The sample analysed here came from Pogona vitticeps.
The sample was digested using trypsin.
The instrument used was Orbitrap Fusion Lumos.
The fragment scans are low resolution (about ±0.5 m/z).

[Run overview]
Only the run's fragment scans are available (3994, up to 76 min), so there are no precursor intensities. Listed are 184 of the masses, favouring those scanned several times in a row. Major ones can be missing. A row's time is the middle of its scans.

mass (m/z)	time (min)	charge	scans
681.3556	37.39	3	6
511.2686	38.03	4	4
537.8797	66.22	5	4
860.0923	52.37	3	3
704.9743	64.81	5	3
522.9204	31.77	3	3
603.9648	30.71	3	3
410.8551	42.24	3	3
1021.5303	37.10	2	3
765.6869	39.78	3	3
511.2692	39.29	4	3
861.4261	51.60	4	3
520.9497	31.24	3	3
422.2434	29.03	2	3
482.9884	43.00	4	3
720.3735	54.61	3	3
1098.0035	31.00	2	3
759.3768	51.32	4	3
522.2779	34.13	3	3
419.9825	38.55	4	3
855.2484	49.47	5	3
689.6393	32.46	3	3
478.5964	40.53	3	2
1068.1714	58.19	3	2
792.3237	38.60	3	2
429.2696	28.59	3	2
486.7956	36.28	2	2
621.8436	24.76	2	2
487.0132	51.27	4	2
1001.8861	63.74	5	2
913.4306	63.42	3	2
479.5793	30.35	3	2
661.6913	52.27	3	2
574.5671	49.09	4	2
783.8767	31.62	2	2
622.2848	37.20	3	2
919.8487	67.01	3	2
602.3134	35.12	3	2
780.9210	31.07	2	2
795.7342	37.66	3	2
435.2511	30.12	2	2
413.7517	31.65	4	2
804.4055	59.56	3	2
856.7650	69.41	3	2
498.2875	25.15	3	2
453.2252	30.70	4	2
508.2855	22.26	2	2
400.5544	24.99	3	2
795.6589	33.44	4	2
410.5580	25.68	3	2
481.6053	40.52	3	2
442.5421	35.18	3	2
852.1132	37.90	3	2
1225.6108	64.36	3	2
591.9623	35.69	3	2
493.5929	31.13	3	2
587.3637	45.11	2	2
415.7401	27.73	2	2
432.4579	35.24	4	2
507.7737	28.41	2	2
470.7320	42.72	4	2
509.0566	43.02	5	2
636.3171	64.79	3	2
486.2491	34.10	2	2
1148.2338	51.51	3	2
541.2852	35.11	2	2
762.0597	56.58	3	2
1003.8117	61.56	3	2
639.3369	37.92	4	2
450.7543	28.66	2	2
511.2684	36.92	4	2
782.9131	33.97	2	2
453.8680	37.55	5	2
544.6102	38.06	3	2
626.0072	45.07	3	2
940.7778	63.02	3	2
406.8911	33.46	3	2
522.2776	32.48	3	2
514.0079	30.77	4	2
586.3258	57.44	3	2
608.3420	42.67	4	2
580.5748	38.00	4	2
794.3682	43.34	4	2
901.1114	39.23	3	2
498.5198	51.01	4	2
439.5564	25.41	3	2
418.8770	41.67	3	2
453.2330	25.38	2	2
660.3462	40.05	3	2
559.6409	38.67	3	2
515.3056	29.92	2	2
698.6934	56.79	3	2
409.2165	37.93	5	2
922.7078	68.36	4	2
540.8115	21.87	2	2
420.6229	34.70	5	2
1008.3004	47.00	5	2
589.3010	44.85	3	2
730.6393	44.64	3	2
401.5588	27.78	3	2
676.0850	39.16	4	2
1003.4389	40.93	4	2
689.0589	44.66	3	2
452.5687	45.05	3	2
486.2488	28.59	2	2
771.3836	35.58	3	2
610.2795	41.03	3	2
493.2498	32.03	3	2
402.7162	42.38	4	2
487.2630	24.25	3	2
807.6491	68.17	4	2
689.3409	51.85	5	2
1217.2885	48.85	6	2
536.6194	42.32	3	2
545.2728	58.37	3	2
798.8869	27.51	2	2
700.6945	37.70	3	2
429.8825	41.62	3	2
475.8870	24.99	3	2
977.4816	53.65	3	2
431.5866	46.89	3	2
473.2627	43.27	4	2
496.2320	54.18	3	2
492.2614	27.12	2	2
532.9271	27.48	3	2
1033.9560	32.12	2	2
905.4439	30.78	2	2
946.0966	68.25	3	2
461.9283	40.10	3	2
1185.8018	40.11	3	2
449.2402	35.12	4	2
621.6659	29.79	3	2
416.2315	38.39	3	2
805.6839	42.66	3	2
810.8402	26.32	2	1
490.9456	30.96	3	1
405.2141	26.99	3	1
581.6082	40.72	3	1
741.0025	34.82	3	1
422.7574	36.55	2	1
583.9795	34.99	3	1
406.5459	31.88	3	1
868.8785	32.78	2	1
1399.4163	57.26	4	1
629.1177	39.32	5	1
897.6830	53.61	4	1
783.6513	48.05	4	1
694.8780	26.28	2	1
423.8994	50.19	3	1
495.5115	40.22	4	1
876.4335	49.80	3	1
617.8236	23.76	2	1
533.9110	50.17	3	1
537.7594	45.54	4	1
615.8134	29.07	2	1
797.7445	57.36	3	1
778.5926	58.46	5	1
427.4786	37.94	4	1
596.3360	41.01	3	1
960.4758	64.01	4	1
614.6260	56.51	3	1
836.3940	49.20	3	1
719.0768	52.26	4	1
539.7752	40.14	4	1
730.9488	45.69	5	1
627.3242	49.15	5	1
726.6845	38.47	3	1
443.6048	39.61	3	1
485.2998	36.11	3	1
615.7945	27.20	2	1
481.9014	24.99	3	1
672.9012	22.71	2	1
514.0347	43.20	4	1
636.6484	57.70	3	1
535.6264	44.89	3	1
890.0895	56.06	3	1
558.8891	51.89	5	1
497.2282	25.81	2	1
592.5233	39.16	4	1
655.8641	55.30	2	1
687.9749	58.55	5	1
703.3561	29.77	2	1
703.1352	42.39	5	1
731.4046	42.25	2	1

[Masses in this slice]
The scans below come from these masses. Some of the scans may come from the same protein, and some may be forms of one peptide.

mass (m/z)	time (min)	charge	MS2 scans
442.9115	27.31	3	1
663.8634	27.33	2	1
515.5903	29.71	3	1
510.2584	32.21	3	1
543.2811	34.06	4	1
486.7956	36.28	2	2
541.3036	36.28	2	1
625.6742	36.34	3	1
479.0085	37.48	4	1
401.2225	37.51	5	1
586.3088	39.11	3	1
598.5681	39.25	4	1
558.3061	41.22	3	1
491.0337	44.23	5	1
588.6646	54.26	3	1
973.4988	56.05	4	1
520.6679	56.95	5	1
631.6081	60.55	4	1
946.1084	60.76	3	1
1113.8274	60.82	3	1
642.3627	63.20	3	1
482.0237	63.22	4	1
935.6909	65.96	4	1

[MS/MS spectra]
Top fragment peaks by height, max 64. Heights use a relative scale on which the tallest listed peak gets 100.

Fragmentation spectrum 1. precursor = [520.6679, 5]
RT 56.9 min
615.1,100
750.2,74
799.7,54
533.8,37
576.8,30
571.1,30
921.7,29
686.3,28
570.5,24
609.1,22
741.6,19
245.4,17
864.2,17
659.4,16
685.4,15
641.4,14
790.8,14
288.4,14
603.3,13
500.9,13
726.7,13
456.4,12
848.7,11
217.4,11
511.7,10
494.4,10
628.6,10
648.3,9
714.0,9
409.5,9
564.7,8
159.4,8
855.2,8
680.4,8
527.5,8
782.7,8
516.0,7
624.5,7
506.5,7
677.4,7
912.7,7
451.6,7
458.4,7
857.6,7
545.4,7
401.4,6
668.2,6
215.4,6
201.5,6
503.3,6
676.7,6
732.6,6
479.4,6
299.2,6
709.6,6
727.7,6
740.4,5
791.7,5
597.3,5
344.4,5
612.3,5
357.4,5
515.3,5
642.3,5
Peak annotations:
m/z 401.4: b_4
m/z 458.4: b_5
m/z 479.4: y_4
m/z 515.3: y_8(2+)
m/z 533.8: y_13(3+)
m/z 545.4: b_6
m/z 628.6: y_10(2+)
m/z 659.4: b_7
m/z 685.4: y_11(2+)
m/z 740.4: b_8-18
m/z 750.2: y_12(2+)
m/z 799.7: y_13(2+)
m/z 864.2: y_14(2+)
m/z 921.7: y_15(2+)
Assignment: SAELGSNVDEVENLIKRHEGFQK (near certain, 99%)

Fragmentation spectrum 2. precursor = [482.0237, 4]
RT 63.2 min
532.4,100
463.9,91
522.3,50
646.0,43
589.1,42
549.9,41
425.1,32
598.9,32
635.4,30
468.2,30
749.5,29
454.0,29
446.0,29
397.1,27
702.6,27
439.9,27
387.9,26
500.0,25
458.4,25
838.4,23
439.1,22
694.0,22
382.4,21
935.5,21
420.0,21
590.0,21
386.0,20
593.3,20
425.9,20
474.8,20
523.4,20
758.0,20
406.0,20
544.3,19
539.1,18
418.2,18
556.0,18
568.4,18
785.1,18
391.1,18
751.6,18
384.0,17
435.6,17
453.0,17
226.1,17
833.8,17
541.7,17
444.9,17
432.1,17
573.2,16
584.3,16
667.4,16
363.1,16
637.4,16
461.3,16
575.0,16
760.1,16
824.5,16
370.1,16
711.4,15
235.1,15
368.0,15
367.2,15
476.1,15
Peak annotations:
m/z 226.1: b_2
m/z 474.8: b_9(2+)
m/z 522.3: y_4
m/z 523.4: y_4+i
m/z 532.4: b_10(2+)
m/z 549.9: b_15(3+)
m/z 589.1: b_11(2+)
m/z 598.9: b_16(3+)
m/z 635.4: y_5
m/z 646.0: b_12(2+)
m/z 667.4: b_6
m/z 702.6: b_13(2+)
m/z 749.5: y_6
m/z 751.6: y_13(2+)
Assignment: KPPTKDPLADLNIKDFL (near certain, 99%)

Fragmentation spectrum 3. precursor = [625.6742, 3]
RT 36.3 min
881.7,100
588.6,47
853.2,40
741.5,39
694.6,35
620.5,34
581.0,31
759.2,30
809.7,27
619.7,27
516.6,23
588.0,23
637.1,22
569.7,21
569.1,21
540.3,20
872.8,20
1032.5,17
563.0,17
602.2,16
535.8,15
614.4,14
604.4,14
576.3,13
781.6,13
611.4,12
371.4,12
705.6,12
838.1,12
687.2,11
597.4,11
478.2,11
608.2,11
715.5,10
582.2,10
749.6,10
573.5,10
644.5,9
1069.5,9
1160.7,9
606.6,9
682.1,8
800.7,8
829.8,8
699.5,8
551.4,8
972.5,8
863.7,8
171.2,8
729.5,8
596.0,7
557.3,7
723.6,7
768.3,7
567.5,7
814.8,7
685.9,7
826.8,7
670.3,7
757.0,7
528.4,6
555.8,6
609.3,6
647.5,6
Peak annotations:
m/z 171.2: b_2
m/z 371.4: y_7(2+)
m/z 516.6: y_5 or y_9(2+)
m/z 540.3: y_14(3+)
m/z 569.1: y_15(3+)
m/z 581.0: y_10(2+)
m/z 602.2: b_6
m/z 619.7: parent-18(3+)
m/z 644.5: y_6
m/z 694.6: y_12(2+)
m/z 715.5: b_7
m/z 741.5: y_7
m/z 759.2: y_13(2+)
m/z 809.7: y_14(2+)
m/z 853.2: y_15(2+)
m/z 881.7: y_16(2+)
m/z 1032.5: y_9
m/z 1160.7: y_10
Assignment: IGSTENIKYQPKGGQVR (near certain, 99%)

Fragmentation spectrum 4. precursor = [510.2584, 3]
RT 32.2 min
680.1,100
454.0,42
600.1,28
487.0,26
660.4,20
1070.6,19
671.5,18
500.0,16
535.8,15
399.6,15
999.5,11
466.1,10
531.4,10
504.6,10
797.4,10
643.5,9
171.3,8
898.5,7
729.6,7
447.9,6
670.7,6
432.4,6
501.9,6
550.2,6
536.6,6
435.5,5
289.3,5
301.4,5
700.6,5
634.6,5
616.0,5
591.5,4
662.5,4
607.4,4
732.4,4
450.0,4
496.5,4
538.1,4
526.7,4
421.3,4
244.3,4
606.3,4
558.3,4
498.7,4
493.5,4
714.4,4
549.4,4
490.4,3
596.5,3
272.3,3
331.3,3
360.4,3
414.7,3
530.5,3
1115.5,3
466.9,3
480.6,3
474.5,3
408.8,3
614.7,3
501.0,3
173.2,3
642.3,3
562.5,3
Peak annotations:
m/z 171.3: b_2
m/z 244.3: y_2
m/z 301.4: y_3
m/z 399.6: y_7(2+)
m/z 432.4: y_4
m/z 450.0: y_8(2+)
m/z 454.0: y_12(3+)
m/z 487.0: y_13(3+)
m/z 500.0: b_9(2+)
m/z 504.6: parent-18(3+)
m/z 531.4: y_5
m/z 535.8: y_10(2+)
m/z 549.4: b_10(2+)
m/z 600.1: y_11(2+)
m/z 643.5: b_12(2+)
m/z 660.4: y_6
m/z 680.1: y_12(2+)
m/z 714.4: b_7-18
m/z 729.6: y_13(2+)
m/z 732.4: b_7
m/z 797.4: y_7
m/z 898.5: y_8
m/z 999.5: y_9
m/z 1070.6: y_10
Assignment: AVC(+57.02)KATTHEVMGPK (near certain, 99%)

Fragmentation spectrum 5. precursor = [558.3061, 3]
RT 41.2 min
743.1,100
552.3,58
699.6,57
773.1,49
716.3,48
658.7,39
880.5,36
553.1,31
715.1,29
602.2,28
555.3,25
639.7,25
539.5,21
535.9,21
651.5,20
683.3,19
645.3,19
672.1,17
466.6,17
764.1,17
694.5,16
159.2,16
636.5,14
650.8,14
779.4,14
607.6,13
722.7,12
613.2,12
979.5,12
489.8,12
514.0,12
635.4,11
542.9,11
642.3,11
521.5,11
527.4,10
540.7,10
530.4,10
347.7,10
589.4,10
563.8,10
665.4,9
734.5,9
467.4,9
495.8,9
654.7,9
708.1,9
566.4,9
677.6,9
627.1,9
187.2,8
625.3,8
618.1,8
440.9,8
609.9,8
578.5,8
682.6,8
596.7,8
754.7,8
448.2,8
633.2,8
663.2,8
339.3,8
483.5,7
Peak annotations:
m/z 339.3: b_3-18
m/z 347.7: b_6(2+)
m/z 440.9: y_8(2+)
m/z 448.2: b_8(2+)
m/z 552.3: parent-18(3+)
m/z 555.3: b_10(2+)
m/z 602.2: y_11(2+)
m/z 635.4: b_11(2+)
m/z 658.7: y_12(2+)
m/z 694.5: b_6
m/z 716.3: y_13(2+)
m/z 764.1: b_14(2+) or y_14-18(2+)
m/z 773.1: y_14(2+)
m/z 779.4: y_7
m/z 880.5: y_8
m/z 979.5: y_9
Assignment: KIDLSHVTSKC(+57.02)GSLK (near certain, 99%)

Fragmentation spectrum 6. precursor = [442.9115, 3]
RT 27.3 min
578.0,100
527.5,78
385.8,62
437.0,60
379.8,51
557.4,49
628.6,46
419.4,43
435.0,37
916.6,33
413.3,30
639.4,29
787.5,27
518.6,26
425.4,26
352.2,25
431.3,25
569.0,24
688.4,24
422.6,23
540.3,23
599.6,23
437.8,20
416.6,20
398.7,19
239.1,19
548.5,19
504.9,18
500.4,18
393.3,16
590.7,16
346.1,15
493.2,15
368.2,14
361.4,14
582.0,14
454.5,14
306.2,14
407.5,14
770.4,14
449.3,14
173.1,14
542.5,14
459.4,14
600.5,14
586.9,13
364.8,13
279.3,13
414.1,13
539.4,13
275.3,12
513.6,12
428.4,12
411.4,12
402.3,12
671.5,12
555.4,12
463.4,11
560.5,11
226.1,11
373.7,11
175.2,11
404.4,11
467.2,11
Peak annotations:
m/z 173.1: b_2
m/z 275.3: y_2
m/z 279.3: y_5(2+)
m/z 385.8: b_7(2+) or y_10(3+)
m/z 419.4: y_11(3+)
m/z 437.0: parent-18(3+)
m/z 500.4: y_4
m/z 527.5: y_9(2+)
m/z 539.4: y_5-18
m/z 540.3: b_5
m/z 557.4: y_5
m/z 578.0: y_10(2+)
m/z 582.0: b_11-18(2+)
m/z 628.6: y_11(2+)
m/z 639.4: b_6
m/z 688.4: y_6
m/z 770.4: b_7 or y_7-17
m/z 787.5: y_7
m/z 916.6: y_8
Assignment: ATTHEVMGPKKK (near certain, 99%)

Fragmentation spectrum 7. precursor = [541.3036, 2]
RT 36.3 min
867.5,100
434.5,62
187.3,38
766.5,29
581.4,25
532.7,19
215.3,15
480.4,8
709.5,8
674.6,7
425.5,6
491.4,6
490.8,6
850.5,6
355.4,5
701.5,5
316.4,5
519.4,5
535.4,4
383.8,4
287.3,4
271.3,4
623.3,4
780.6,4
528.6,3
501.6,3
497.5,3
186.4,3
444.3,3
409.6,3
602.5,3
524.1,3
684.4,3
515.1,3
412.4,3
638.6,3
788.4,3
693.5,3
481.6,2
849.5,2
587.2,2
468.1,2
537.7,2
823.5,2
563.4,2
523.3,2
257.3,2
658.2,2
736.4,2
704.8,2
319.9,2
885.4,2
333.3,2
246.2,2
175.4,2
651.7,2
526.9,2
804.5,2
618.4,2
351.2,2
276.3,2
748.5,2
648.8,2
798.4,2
Peak annotations:
m/z 187.3: a_2
m/z 215.3: b_2
m/z 333.3: y_3
m/z 434.5: y_8(2+)
m/z 480.4: y_4
m/z 481.6: y_4+i
m/z 532.7: parent-18(2+)
m/z 563.4: y_5-18
m/z 581.4: y_5
m/z 602.5: b_6
m/z 709.5: y_6
m/z 748.5: y_7-18
m/z 766.5: y_7
m/z 849.5: y_8-18
m/z 850.5: y_8-17
m/z 867.5: y_8
Assignment: TITGKTFASR (near certain, 99%)

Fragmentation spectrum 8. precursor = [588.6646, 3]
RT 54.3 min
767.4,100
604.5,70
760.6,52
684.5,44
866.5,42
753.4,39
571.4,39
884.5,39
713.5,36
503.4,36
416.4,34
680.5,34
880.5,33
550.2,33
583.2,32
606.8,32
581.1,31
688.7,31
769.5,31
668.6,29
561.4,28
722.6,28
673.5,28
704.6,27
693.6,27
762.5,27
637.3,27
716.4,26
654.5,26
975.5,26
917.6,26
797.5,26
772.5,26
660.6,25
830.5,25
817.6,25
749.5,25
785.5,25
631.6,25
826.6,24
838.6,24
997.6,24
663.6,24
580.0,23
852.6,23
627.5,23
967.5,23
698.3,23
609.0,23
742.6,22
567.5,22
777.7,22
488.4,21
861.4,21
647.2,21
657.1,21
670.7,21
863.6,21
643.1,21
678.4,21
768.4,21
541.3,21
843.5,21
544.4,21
Peak annotations:
m/z 416.4: y_4
m/z 503.4: y_5
m/z 581.1: b_10(2+)
m/z 604.5: y_6
m/z 631.6: b_11(2+)
m/z 684.5: b_6
m/z 749.5: y_7-18
m/z 767.4: y_7
m/z 768.4: y_7+i
m/z 797.5: b_7
m/z 880.5: y_8
m/z 884.5: b_8
m/z 967.5: y_9
Assignment: VLKVDELSLYTSPATK (very likely, 90%)

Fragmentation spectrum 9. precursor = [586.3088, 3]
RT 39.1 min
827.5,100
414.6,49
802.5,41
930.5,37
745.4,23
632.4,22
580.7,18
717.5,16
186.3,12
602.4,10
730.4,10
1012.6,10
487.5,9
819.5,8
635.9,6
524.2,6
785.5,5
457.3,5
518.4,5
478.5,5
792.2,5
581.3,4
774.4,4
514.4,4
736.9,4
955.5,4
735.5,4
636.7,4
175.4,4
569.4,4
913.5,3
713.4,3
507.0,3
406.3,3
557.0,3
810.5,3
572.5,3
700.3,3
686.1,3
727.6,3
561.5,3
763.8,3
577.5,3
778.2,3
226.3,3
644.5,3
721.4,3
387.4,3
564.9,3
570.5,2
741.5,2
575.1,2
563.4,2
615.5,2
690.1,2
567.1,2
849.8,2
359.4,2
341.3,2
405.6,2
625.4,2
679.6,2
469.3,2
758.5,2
Peak annotations:
m/z 341.3: y_3-18
m/z 414.6: y_7(2+)
m/z 478.5: y_8(2+)
m/z 487.5: y_4
m/z 507.0: y_9(2+)
m/z 514.4: b_9(2+)
m/z 518.4: b_4
m/z 563.4: y_10(2+)
m/z 580.7: parent-18(3+)
m/z 602.4: y_5
m/z 632.4: b_5
m/z 635.9: b_11(2+)
m/z 686.1: y_12(2+)
m/z 713.4: y_6-17
m/z 717.5: a_6
m/z 730.4: y_6
m/z 735.5: b_13(2+)
m/z 745.4: b_6
m/z 802.5: b_7
m/z 827.5: y_7
m/z 930.5: b_8
m/z 955.5: y_8
m/z 1012.6: y_9
Assignment: RTEMNIGKPQDQALR (near certain, 99%)

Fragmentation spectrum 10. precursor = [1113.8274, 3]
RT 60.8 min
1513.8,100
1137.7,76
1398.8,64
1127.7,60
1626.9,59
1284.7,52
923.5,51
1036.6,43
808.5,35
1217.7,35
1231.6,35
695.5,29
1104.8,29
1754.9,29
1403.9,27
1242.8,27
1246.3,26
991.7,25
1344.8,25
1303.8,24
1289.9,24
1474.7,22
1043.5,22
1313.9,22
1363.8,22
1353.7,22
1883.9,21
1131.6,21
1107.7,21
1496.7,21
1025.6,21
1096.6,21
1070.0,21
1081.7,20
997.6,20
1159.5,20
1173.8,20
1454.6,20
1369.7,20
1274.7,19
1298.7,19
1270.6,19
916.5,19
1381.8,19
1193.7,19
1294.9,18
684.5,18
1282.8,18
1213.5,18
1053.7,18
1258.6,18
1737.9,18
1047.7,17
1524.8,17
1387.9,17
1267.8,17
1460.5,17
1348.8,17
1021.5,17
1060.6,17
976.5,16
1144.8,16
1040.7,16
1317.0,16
Peak annotations:
m/z 1040.7: b_18-18(2+)
m/z 1127.7: y_10
m/z 1217.7: y_21(2+)
m/z 1242.8: y_11
m/z 1246.3: y_22(2+)
m/z 1284.7: b_22(2+)
m/z 1303.8: y_23(2+)
m/z 1398.8: b_24(2+)
m/z 1403.9: y_25(2+)
m/z 1474.7: b_26-18(2+)
m/z 1524.8: y_27(2+)
Assignment: C(+57.02)MQNTVDGPSEVVEDYLC(+57.02)DPEEMPIGARK (very likely, 90%)

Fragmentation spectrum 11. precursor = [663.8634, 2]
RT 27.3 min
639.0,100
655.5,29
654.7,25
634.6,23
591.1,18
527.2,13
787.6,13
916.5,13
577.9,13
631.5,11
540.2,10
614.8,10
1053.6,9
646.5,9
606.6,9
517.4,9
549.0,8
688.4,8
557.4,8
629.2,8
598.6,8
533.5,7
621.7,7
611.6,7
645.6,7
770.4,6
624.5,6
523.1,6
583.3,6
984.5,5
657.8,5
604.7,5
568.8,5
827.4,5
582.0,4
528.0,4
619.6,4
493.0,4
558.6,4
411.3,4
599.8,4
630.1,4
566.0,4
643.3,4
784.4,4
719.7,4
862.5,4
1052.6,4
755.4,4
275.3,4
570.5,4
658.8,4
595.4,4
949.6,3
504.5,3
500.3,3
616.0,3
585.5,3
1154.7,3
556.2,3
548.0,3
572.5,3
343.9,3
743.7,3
Same neutral mass as scan 6, in a different charge state and at about the same time. Recurring here: scan 6's b_5, y_2, y_4, y_5, y_6, y_7, y_8 and y_10(2+).
Peak annotations:
m/z 275.3: y_2
m/z 500.3: y_4
m/z 527.2: y_9(2+) or b_10(2+)
m/z 540.2: b_5
m/z 557.4: y_5
m/z 577.9: y_10(2+)
m/z 591.1: b_11(2+)
m/z 654.7: parent-18(2+)
m/z 688.4: y_6
m/z 787.6: y_7
m/z 827.4: b_8
m/z 916.5: y_8
m/z 1052.6: b_10
m/z 1053.6: y_9
m/z 1154.7: y_10
Assignment: ATTHEVMGPKKK (near certain, 99%)

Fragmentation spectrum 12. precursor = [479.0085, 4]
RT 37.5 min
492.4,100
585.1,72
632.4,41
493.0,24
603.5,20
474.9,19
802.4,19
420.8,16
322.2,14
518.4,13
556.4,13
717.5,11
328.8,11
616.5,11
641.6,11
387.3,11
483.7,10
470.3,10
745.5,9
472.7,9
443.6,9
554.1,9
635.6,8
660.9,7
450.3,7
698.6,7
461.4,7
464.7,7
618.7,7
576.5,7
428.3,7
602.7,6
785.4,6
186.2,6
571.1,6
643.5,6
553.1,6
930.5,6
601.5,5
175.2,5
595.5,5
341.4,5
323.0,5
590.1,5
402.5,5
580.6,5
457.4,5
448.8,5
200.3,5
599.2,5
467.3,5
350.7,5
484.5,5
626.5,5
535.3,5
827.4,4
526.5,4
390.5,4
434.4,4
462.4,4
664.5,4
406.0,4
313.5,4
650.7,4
Against scan 9, the neutral mass is about 156.10 Da heavier. Recurring here: that scan's b_4, b_5, b_6, b_7 and b_8. Moved by the same mass, divided by the ion's charge: scan 9's y_4 to 643.5 (y_5 here), y_7(2+) to 492.4 (y_8(2+) here), y_8(2+) to 556.4 (y_9(2+) here), y_9(2+) to 585.1 (y_10(2+) here), y_10(2+) to 641.6 (y_11(2+) here).
Peak annotations:
m/z 175.2: y_1
m/z 322.2: y_5(2+)
m/z 328.8: y_8(3+)
m/z 387.3: b_3
m/z 474.9: parent-18(4+)
m/z 492.4: y_8(2+)
m/z 518.4: b_4
m/z 556.4: y_9(2+)
m/z 585.1: y_10(2+)
m/z 632.4: b_5
m/z 641.6: y_11(2+)
m/z 643.5: y_5
m/z 698.6: y_12(2+)
m/z 717.5: a_6
m/z 745.5: b_6
m/z 785.4: b_7-17
m/z 802.4: b_7
m/z 930.5: b_8
Assignment: RTEMNIGKPQDQALRR (near certain, 99%)

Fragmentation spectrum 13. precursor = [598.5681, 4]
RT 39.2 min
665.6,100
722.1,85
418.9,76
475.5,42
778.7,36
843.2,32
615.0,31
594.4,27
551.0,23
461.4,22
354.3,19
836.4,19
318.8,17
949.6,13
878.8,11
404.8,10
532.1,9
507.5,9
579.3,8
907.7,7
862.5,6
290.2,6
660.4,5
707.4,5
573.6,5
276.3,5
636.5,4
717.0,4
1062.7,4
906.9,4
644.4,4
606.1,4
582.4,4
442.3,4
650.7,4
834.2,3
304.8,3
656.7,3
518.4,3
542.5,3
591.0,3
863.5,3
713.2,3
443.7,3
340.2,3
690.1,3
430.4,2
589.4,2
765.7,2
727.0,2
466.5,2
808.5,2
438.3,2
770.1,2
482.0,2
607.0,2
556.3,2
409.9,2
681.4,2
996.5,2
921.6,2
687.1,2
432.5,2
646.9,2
Peak annotations:
m/z 290.2: b_5(2+)
m/z 318.8: b_6(2+)
m/z 354.3: b_7(2+)
m/z 418.9: b_8(2+)
m/z 442.3: b_4
m/z 475.5: b_9(2+)
m/z 507.5: y_10(2+)
m/z 532.1: b_10(2+)
m/z 551.0: y_11(2+)
m/z 579.3: b_5
m/z 582.4: b_11(2+)
m/z 594.4: parent-18(4+)
m/z 615.0: y_12(2+)
m/z 636.5: b_6
m/z 665.6: y_13(2+)
m/z 690.1: b_13(2+)
m/z 707.4: b_7
m/z 722.1: y_14(2+)
m/z 778.7: y_15(2+)
m/z 836.4: b_8
m/z 843.2: y_16(2+)
m/z 878.8: y_17(2+)
m/z 949.6: b_9
m/z 1062.7: b_10
Assignment: ARVDHGAEIITQSPGRSSVASPR (near certain, 99%)

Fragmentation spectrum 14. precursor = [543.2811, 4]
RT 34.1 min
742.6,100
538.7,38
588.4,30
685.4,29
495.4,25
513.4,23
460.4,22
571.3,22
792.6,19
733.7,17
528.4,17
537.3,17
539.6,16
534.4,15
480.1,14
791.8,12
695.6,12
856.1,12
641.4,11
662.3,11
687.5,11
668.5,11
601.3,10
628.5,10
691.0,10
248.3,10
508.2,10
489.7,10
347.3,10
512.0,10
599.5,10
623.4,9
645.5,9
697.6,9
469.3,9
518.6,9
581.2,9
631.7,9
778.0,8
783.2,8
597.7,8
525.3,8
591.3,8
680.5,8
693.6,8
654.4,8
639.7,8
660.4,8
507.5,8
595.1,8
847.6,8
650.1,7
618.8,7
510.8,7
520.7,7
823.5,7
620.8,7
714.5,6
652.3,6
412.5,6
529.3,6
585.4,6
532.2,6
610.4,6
Peak annotations:
m/z 248.3: y_2
m/z 347.3: y_3
m/z 460.4: y_4
m/z 538.7: parent-18(4+)
m/z 571.3: y_5-17 or b_17(3+)
m/z 588.4: y_5
m/z 628.5: b_12(2+)
m/z 662.3: b_6
m/z 685.4: b_14(2+)
m/z 687.5: y_6
m/z 742.6: b_15(2+)
m/z 856.1: b_17(2+)
Assignment: C(+57.02)GSKDNIKHSAGGGNVQIVTK (near certain, 99%)

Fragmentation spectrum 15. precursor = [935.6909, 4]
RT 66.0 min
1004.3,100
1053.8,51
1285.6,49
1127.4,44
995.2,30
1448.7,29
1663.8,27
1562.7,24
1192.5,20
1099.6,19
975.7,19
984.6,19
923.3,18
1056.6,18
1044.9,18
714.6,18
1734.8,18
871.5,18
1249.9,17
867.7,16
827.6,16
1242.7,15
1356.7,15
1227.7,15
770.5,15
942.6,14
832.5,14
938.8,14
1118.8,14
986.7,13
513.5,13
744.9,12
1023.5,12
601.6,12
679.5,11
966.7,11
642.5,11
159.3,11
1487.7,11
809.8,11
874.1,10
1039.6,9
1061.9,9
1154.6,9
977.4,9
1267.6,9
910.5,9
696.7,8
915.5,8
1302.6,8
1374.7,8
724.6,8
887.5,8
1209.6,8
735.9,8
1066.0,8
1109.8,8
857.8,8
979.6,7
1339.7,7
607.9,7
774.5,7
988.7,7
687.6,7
Peak annotations:
m/z 159.3: imm W
m/z 642.5: y_5
m/z 714.6: b_6
m/z 770.5: y_6
m/z 827.6: b_7
m/z 832.5: y_14(2+)
m/z 867.7: b_14(2+)
m/z 871.5: y_7
m/z 942.6: b_8
m/z 966.7: y_17-18(2+) or y_8-18
m/z 975.7: y_17(2+)
m/z 984.6: y_8
m/z 1004.3: y_18(2+)
m/z 1053.8: y_19(2+)
m/z 1056.6: b_9
m/z 1099.6: y_9
m/z 1127.4: y_20(2+)
m/z 1192.5: y_21(2+)
m/z 1209.6: y_31(3+)
m/z 1242.7: b_10
m/z 1249.9: y_22(2+)
m/z 1267.6: y_11-18
m/z 1285.6: y_11
m/z 1339.7: b_11-17
m/z 1356.7: b_11
m/z 1448.7: y_12
m/z 1487.7: b_12
m/z 1562.7: y_13
m/z 1663.8: y_14
m/z 1734.8: y_15
Assignment: ITKEEILDNWNMFVGSQATNYGEDLTKEHDEL (near certain, 99%)

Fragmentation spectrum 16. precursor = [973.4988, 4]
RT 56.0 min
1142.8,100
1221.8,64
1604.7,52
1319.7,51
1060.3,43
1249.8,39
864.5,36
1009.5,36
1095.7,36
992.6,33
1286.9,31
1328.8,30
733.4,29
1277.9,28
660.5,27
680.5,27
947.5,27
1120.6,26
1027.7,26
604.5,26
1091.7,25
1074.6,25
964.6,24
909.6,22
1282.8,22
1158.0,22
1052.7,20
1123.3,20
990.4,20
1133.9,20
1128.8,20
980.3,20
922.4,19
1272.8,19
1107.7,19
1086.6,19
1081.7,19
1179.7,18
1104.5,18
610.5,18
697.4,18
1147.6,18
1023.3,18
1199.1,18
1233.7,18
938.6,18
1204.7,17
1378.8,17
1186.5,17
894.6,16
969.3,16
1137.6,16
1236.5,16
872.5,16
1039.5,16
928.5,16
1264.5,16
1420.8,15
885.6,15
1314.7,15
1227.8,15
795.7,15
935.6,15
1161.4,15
Peak annotations:
m/z 604.5: y_5
m/z 610.5: b_6
m/z 660.5: y_11(2+)
m/z 680.5: b_7-17
m/z 697.4: b_7 or b_14(2+)
m/z 733.4: y_6
m/z 864.5: y_7
m/z 909.6: b_9 or b_18(2+)
m/z 969.3: parent-18(4+)
m/z 992.6: y_8
m/z 1086.6: b_21(2+)
m/z 1104.5: y_9-17
m/z 1107.7: b_11
m/z 1142.8: y_20(2+)
m/z 1199.1: y_21(2+)
m/z 1236.5: b_24(2+)
m/z 1249.8: y_22(2+)
m/z 1277.9: b_25-18(2+)
m/z 1286.9: b_25(2+)
m/z 1319.7: y_11
m/z 1328.8: y_24(2+)
m/z 1420.8: y_12
m/z 1604.7: y_14
Assignment: SKLPALSPDPTQSATLPLRTPDPSTPTEQMEGVLC(+57.02)R (near certain, 99%)

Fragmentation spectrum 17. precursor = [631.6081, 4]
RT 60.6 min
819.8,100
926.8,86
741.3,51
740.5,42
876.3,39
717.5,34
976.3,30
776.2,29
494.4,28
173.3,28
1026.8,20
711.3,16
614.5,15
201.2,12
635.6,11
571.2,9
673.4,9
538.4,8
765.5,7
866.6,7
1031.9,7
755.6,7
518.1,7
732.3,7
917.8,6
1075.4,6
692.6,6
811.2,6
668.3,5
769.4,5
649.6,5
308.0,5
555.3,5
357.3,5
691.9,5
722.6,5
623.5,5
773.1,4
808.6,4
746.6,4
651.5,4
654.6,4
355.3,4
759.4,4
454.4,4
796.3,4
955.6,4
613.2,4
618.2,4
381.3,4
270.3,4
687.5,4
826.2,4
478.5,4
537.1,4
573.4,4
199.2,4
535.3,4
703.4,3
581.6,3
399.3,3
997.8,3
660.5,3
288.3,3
Peak annotations:
m/z 173.3: a_2
m/z 201.2: b_2
m/z 288.3: b_3
m/z 494.4: y_13(3+)
m/z 555.3: b_6-18
m/z 571.2: b_12(2+) or y_10(2+)
m/z 573.4: b_6
m/z 614.5: y_5
m/z 635.6: y_11(2+)
m/z 691.9: y_12(2+)
m/z 711.3: y_6-18 or y_20-18(3+)
m/z 717.5: y_20(3+)
m/z 740.5: y_13(2+)
m/z 776.2: y_14(2+)
m/z 819.8: y_15(2+)
m/z 876.3: y_16(2+)
m/z 926.8: y_17(2+)
m/z 976.3: y_18(2+)
m/z 1026.8: y_19(2+)
Assignment: SLSSPTVTLSAPLEALVKDSPVRR (near certain, 99%)

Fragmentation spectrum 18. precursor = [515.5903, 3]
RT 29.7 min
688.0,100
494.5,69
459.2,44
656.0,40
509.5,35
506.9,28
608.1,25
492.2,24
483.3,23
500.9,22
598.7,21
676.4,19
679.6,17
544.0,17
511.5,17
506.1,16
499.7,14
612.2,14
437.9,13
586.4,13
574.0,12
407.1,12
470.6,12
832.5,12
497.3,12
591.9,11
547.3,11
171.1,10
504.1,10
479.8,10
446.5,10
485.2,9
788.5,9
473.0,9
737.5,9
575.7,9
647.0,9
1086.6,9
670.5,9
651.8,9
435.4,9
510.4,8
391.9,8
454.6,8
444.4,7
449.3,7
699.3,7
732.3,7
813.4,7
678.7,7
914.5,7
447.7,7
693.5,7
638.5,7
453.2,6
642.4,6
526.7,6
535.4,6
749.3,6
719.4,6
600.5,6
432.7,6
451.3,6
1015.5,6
Relative to scan 4, this peptide measures about 16.00 Da heavier. The peaks in common include scan 4's b_2 and b_7. Moved by the same mass, divided by the ion's charge: scan 4's b_12(2+) to 651.8, y_5 to 547.3, y_6 to 676.4, y_7 to 813.4, y_8 to 914.5.
Peak annotations:
m/z 171.1: b_2
m/z 407.1: y_7(2+)
m/z 435.4: b_8(2+)
m/z 459.2: b_4 or y_12(3+)
m/z 492.2: y_13(3+)
m/z 509.5: parent-18(3+)
m/z 544.0: y_10(2+)
m/z 547.3: y_5
m/z 608.1: y_11(2+)
m/z 642.4: b_12-18(2+)
m/z 651.8: b_12(2+)
m/z 676.4: y_6
m/z 688.0: y_12(2+)
m/z 732.3: b_7
m/z 737.5: y_13(2+)
m/z 813.4: y_7
m/z 914.5: y_8
m/z 1015.5: y_9
m/z 1086.6: y_10
Assignment: AVC(+57.02)KATTHEVM(+15.99)GPK (near certain, 99%)

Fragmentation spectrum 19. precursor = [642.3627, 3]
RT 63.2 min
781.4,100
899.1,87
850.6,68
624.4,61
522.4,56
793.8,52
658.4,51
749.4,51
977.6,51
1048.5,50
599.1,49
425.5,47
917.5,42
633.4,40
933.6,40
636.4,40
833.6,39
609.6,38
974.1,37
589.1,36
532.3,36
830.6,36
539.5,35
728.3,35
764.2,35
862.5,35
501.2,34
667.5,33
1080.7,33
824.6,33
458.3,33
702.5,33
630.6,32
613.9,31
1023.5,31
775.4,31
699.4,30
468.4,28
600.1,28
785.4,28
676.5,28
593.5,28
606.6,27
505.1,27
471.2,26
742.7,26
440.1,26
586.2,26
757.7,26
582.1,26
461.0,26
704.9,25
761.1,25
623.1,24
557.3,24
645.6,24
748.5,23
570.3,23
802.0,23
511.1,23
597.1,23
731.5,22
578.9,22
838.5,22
The same neutral mass as scan 2, in a different charge state and at about the same time. Shared peaks include that scan's b_6, b_10(2+), b_11(2+), b_13(2+), y_4 and y_6.
Peak annotations:
m/z 522.4: y_4
m/z 532.3: b_10(2+)
m/z 589.1: b_11(2+)
m/z 667.5: b_6
m/z 702.5: b_13(2+)
m/z 731.5: y_6-18
m/z 749.4: y_6
m/z 802.0: y_14(2+)
m/z 850.6: y_15(2+)
m/z 862.5: y_7
m/z 899.1: y_16(2+)
m/z 977.6: y_8
m/z 1048.5: y_9
Assignment: KPPTKDPLADLNIKDFL (near certain, 99%)

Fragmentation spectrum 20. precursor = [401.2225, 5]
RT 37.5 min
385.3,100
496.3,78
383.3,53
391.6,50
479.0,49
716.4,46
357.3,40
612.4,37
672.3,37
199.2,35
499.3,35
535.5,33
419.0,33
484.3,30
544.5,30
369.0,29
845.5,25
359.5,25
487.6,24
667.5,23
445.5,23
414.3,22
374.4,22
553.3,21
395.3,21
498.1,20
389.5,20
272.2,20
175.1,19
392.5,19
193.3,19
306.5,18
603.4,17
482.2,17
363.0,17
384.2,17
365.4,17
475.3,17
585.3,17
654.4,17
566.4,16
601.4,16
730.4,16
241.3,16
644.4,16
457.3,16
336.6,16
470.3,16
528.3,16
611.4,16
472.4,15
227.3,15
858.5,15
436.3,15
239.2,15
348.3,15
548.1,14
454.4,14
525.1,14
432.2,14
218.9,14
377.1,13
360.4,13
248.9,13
Peak annotations:
m/z 175.1: y_1
m/z 193.3: b_3(2+) or y_3(2+)
m/z 239.2: b_2-17
m/z 357.3: a_3
m/z 385.3: y_3 or b_3
m/z 484.3: y_12(3+)
m/z 548.1: y_9(2+)
m/z 553.3: b_5
m/z 601.4: y_5
m/z 730.4: y_6
m/z 858.5: y_7
Assignment: VREPAVQQHVKETDPIR (near certain, 99%)

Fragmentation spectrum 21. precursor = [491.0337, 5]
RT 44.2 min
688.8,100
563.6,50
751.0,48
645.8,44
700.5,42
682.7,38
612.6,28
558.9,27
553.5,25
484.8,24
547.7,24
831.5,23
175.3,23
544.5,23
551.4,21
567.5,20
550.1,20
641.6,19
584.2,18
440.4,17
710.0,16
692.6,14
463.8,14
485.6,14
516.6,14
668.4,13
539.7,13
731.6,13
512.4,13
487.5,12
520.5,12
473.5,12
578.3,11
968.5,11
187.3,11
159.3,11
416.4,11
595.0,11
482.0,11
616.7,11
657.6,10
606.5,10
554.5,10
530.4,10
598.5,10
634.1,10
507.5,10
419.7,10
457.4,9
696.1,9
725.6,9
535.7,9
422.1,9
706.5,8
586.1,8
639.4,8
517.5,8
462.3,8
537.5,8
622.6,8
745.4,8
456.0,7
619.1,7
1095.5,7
Peak annotations:
m/z 175.3: y_1
m/z 416.4: y_6(2+)
m/z 440.4: y_3
m/z 462.3: y_11(3+)
m/z 553.5: y_4
m/z 554.5: y_4+i
m/z 612.6: y_15(3+)
m/z 645.8: y_16(3+)
m/z 682.7: y_5-18 or y_17-18(3+)
m/z 688.8: y_17(3+)
m/z 692.6: y_11(2+)
m/z 700.5: y_5
m/z 731.6: y_18(3+)
m/z 831.5: y_6
m/z 968.5: y_7
Assignment: AMGEEVTRGHTDAQHMFLHQR (near certain, 99%)

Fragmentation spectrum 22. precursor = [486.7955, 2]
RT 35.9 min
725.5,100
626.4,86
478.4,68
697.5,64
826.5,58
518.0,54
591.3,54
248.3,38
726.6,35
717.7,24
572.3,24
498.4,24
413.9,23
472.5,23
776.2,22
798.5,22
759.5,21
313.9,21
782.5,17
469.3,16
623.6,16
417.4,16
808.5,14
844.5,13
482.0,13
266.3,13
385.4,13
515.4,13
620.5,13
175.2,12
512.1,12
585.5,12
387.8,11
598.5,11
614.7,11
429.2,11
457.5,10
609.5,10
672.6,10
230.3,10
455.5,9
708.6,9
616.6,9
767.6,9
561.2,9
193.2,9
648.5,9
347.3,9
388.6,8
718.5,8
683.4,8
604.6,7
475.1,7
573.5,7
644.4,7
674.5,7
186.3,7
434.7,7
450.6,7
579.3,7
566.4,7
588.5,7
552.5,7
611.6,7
Peak annotations:
m/z 248.3: y_2
m/z 347.3: y_3
m/z 385.4: b_3
m/z 498.4: b_4
m/z 588.5: y_5
m/z 598.5: a_5
m/z 609.5: b_5-17
m/z 626.4: b_5
m/z 725.5: b_6
m/z 726.6: b_6+i
m/z 798.5: y_7-18 or a_7
m/z 808.5: b_7-18
m/z 826.5: b_7
Assignment: RVEIQVTK (very likely, 90%)

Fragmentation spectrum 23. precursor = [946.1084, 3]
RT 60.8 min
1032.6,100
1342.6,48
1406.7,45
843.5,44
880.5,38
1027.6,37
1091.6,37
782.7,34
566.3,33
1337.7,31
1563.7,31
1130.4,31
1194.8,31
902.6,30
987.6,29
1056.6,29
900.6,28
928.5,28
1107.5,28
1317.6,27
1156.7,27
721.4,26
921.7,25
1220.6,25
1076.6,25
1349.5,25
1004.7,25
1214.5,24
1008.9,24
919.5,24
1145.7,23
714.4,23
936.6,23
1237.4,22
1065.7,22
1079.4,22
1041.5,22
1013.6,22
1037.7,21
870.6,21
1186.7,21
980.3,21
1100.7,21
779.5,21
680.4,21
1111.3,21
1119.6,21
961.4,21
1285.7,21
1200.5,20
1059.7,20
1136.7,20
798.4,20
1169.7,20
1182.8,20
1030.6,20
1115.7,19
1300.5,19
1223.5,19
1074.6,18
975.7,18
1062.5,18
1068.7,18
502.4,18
Peak annotations:
m/z 566.3: y_4
m/z 680.4: y_5
m/z 721.4: b_7
m/z 843.5: y_6
m/z 919.5: b_9
m/z 1032.6: b_10
m/z 1079.4: b_20(2+)
m/z 1091.6: y_8
m/z 1220.6: y_9
m/z 1317.6: b_13
m/z 1349.5: y_10
m/z 1406.7: y_11
Assignment: AKYDGGEPTIPSTIGEEFTYNPFM(+15.99)R (near certain, 99%)

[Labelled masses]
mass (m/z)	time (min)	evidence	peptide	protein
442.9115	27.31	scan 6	ATTHEVMGPKKK	SNAP91
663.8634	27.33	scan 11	ATTHEVMGPKKK	SNAP91
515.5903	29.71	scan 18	AVC(+57.02)KATTHEVM(+15.99)GPK	SNAP91
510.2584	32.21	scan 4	AVC(+57.02)KATTHEVMGPK	SNAP91
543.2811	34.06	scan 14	C(+57.02)GSKDNIKHSAGGGNVQIVTK	MAP2
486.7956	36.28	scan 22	RVEIQVTK	SEPTIN9
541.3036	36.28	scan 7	TITGKTFASR	ARPC2
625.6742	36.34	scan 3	IGSTENIKYQPKGGQVR	MAP2
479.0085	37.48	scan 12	RTEMNIGKPQDQALRR	SEPTIN9
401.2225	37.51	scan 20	VREPAVQQHVKETDPIR	HAGH
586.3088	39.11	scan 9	RTEMNIGKPQDQALR	SEPTIN9
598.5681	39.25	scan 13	ARVDHGAEIITQSPGRSSVASPR	MAP2
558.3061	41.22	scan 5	KIDLSHVTSKC(+57.02)GSLK	MAP2
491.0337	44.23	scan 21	AMGEEVTRGHTDAQHMFLHQR	SPTBN2
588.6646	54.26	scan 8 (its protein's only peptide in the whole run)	VLKVDELSLYTSPATK	APOO (rests on one peptide)
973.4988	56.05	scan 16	SKLPALSPDPTQSATLPLRTPDPSTPTEQMEGVLC(+57.02)R	SPTBN2
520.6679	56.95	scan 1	SAELGSNVDEVENLIKRHEGFQK	SPTBN2
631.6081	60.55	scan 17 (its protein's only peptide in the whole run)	SLSSPTVTLSAPLEALVKDSPVRR	NEDD4L (rests on one peptide)
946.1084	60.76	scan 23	AKYDGGEPTIPSTIGEEFTYNPFM(+15.99)R	HAGH
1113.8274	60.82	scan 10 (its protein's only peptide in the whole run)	C(+57.02)MQNTVDGPSEVVEDYLC(+57.02)DPEEMPIGARK	THSD7A (rests on one peptide)
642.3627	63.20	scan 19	KPPTKDPLADLNIKDFL	SNAP91
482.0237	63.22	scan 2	KPPTKDPLADLNIKDFL	SNAP91
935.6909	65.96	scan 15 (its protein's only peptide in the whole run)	ITKEEILDNWNMFVGSQATNYGEDLTKEHDEL	RCN3 (rests on one peptide)

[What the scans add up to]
- Scans 1, 16 and 21: 3 peptides of Spectrin beta chain (SPTBN2, A0ABM5F3V8). These scans cover residues 1139-1159, 2055-2077 and 2192-2227 of its 2389 residues.
- Scans 2, 4, 6, 11, 18 and 19: 3 peptides of Clathrin coat assembly protein AP180 isoform X2 (SNAP91, A0A6J0TLJ6). These scans cover residues 25-40 and 891-907 of its 907 residues.
- Scans 3, 5, 13 and 14: 4 peptides of Microtubule-associated protein (MAP2, A0A6J0SJ26). These scans cover residues 1801-1817, 1832-1867 and 1925-1947 of its 1982 residues.
- Scans 9, 12 and 22: 3 peptides of Septin-9 isoform X1 (SEPTIN9, A0A6J0T3T9). These scans cover residues 151-166 and 195-202 of its 594 residues.
- Scans 20 and 23: 2 peptides of Hydroxyacylglutathione hydrolase, mitochondrial (HAGH, A0A6J0UNH7). These scans cover residues 248-289 of its 306 residues.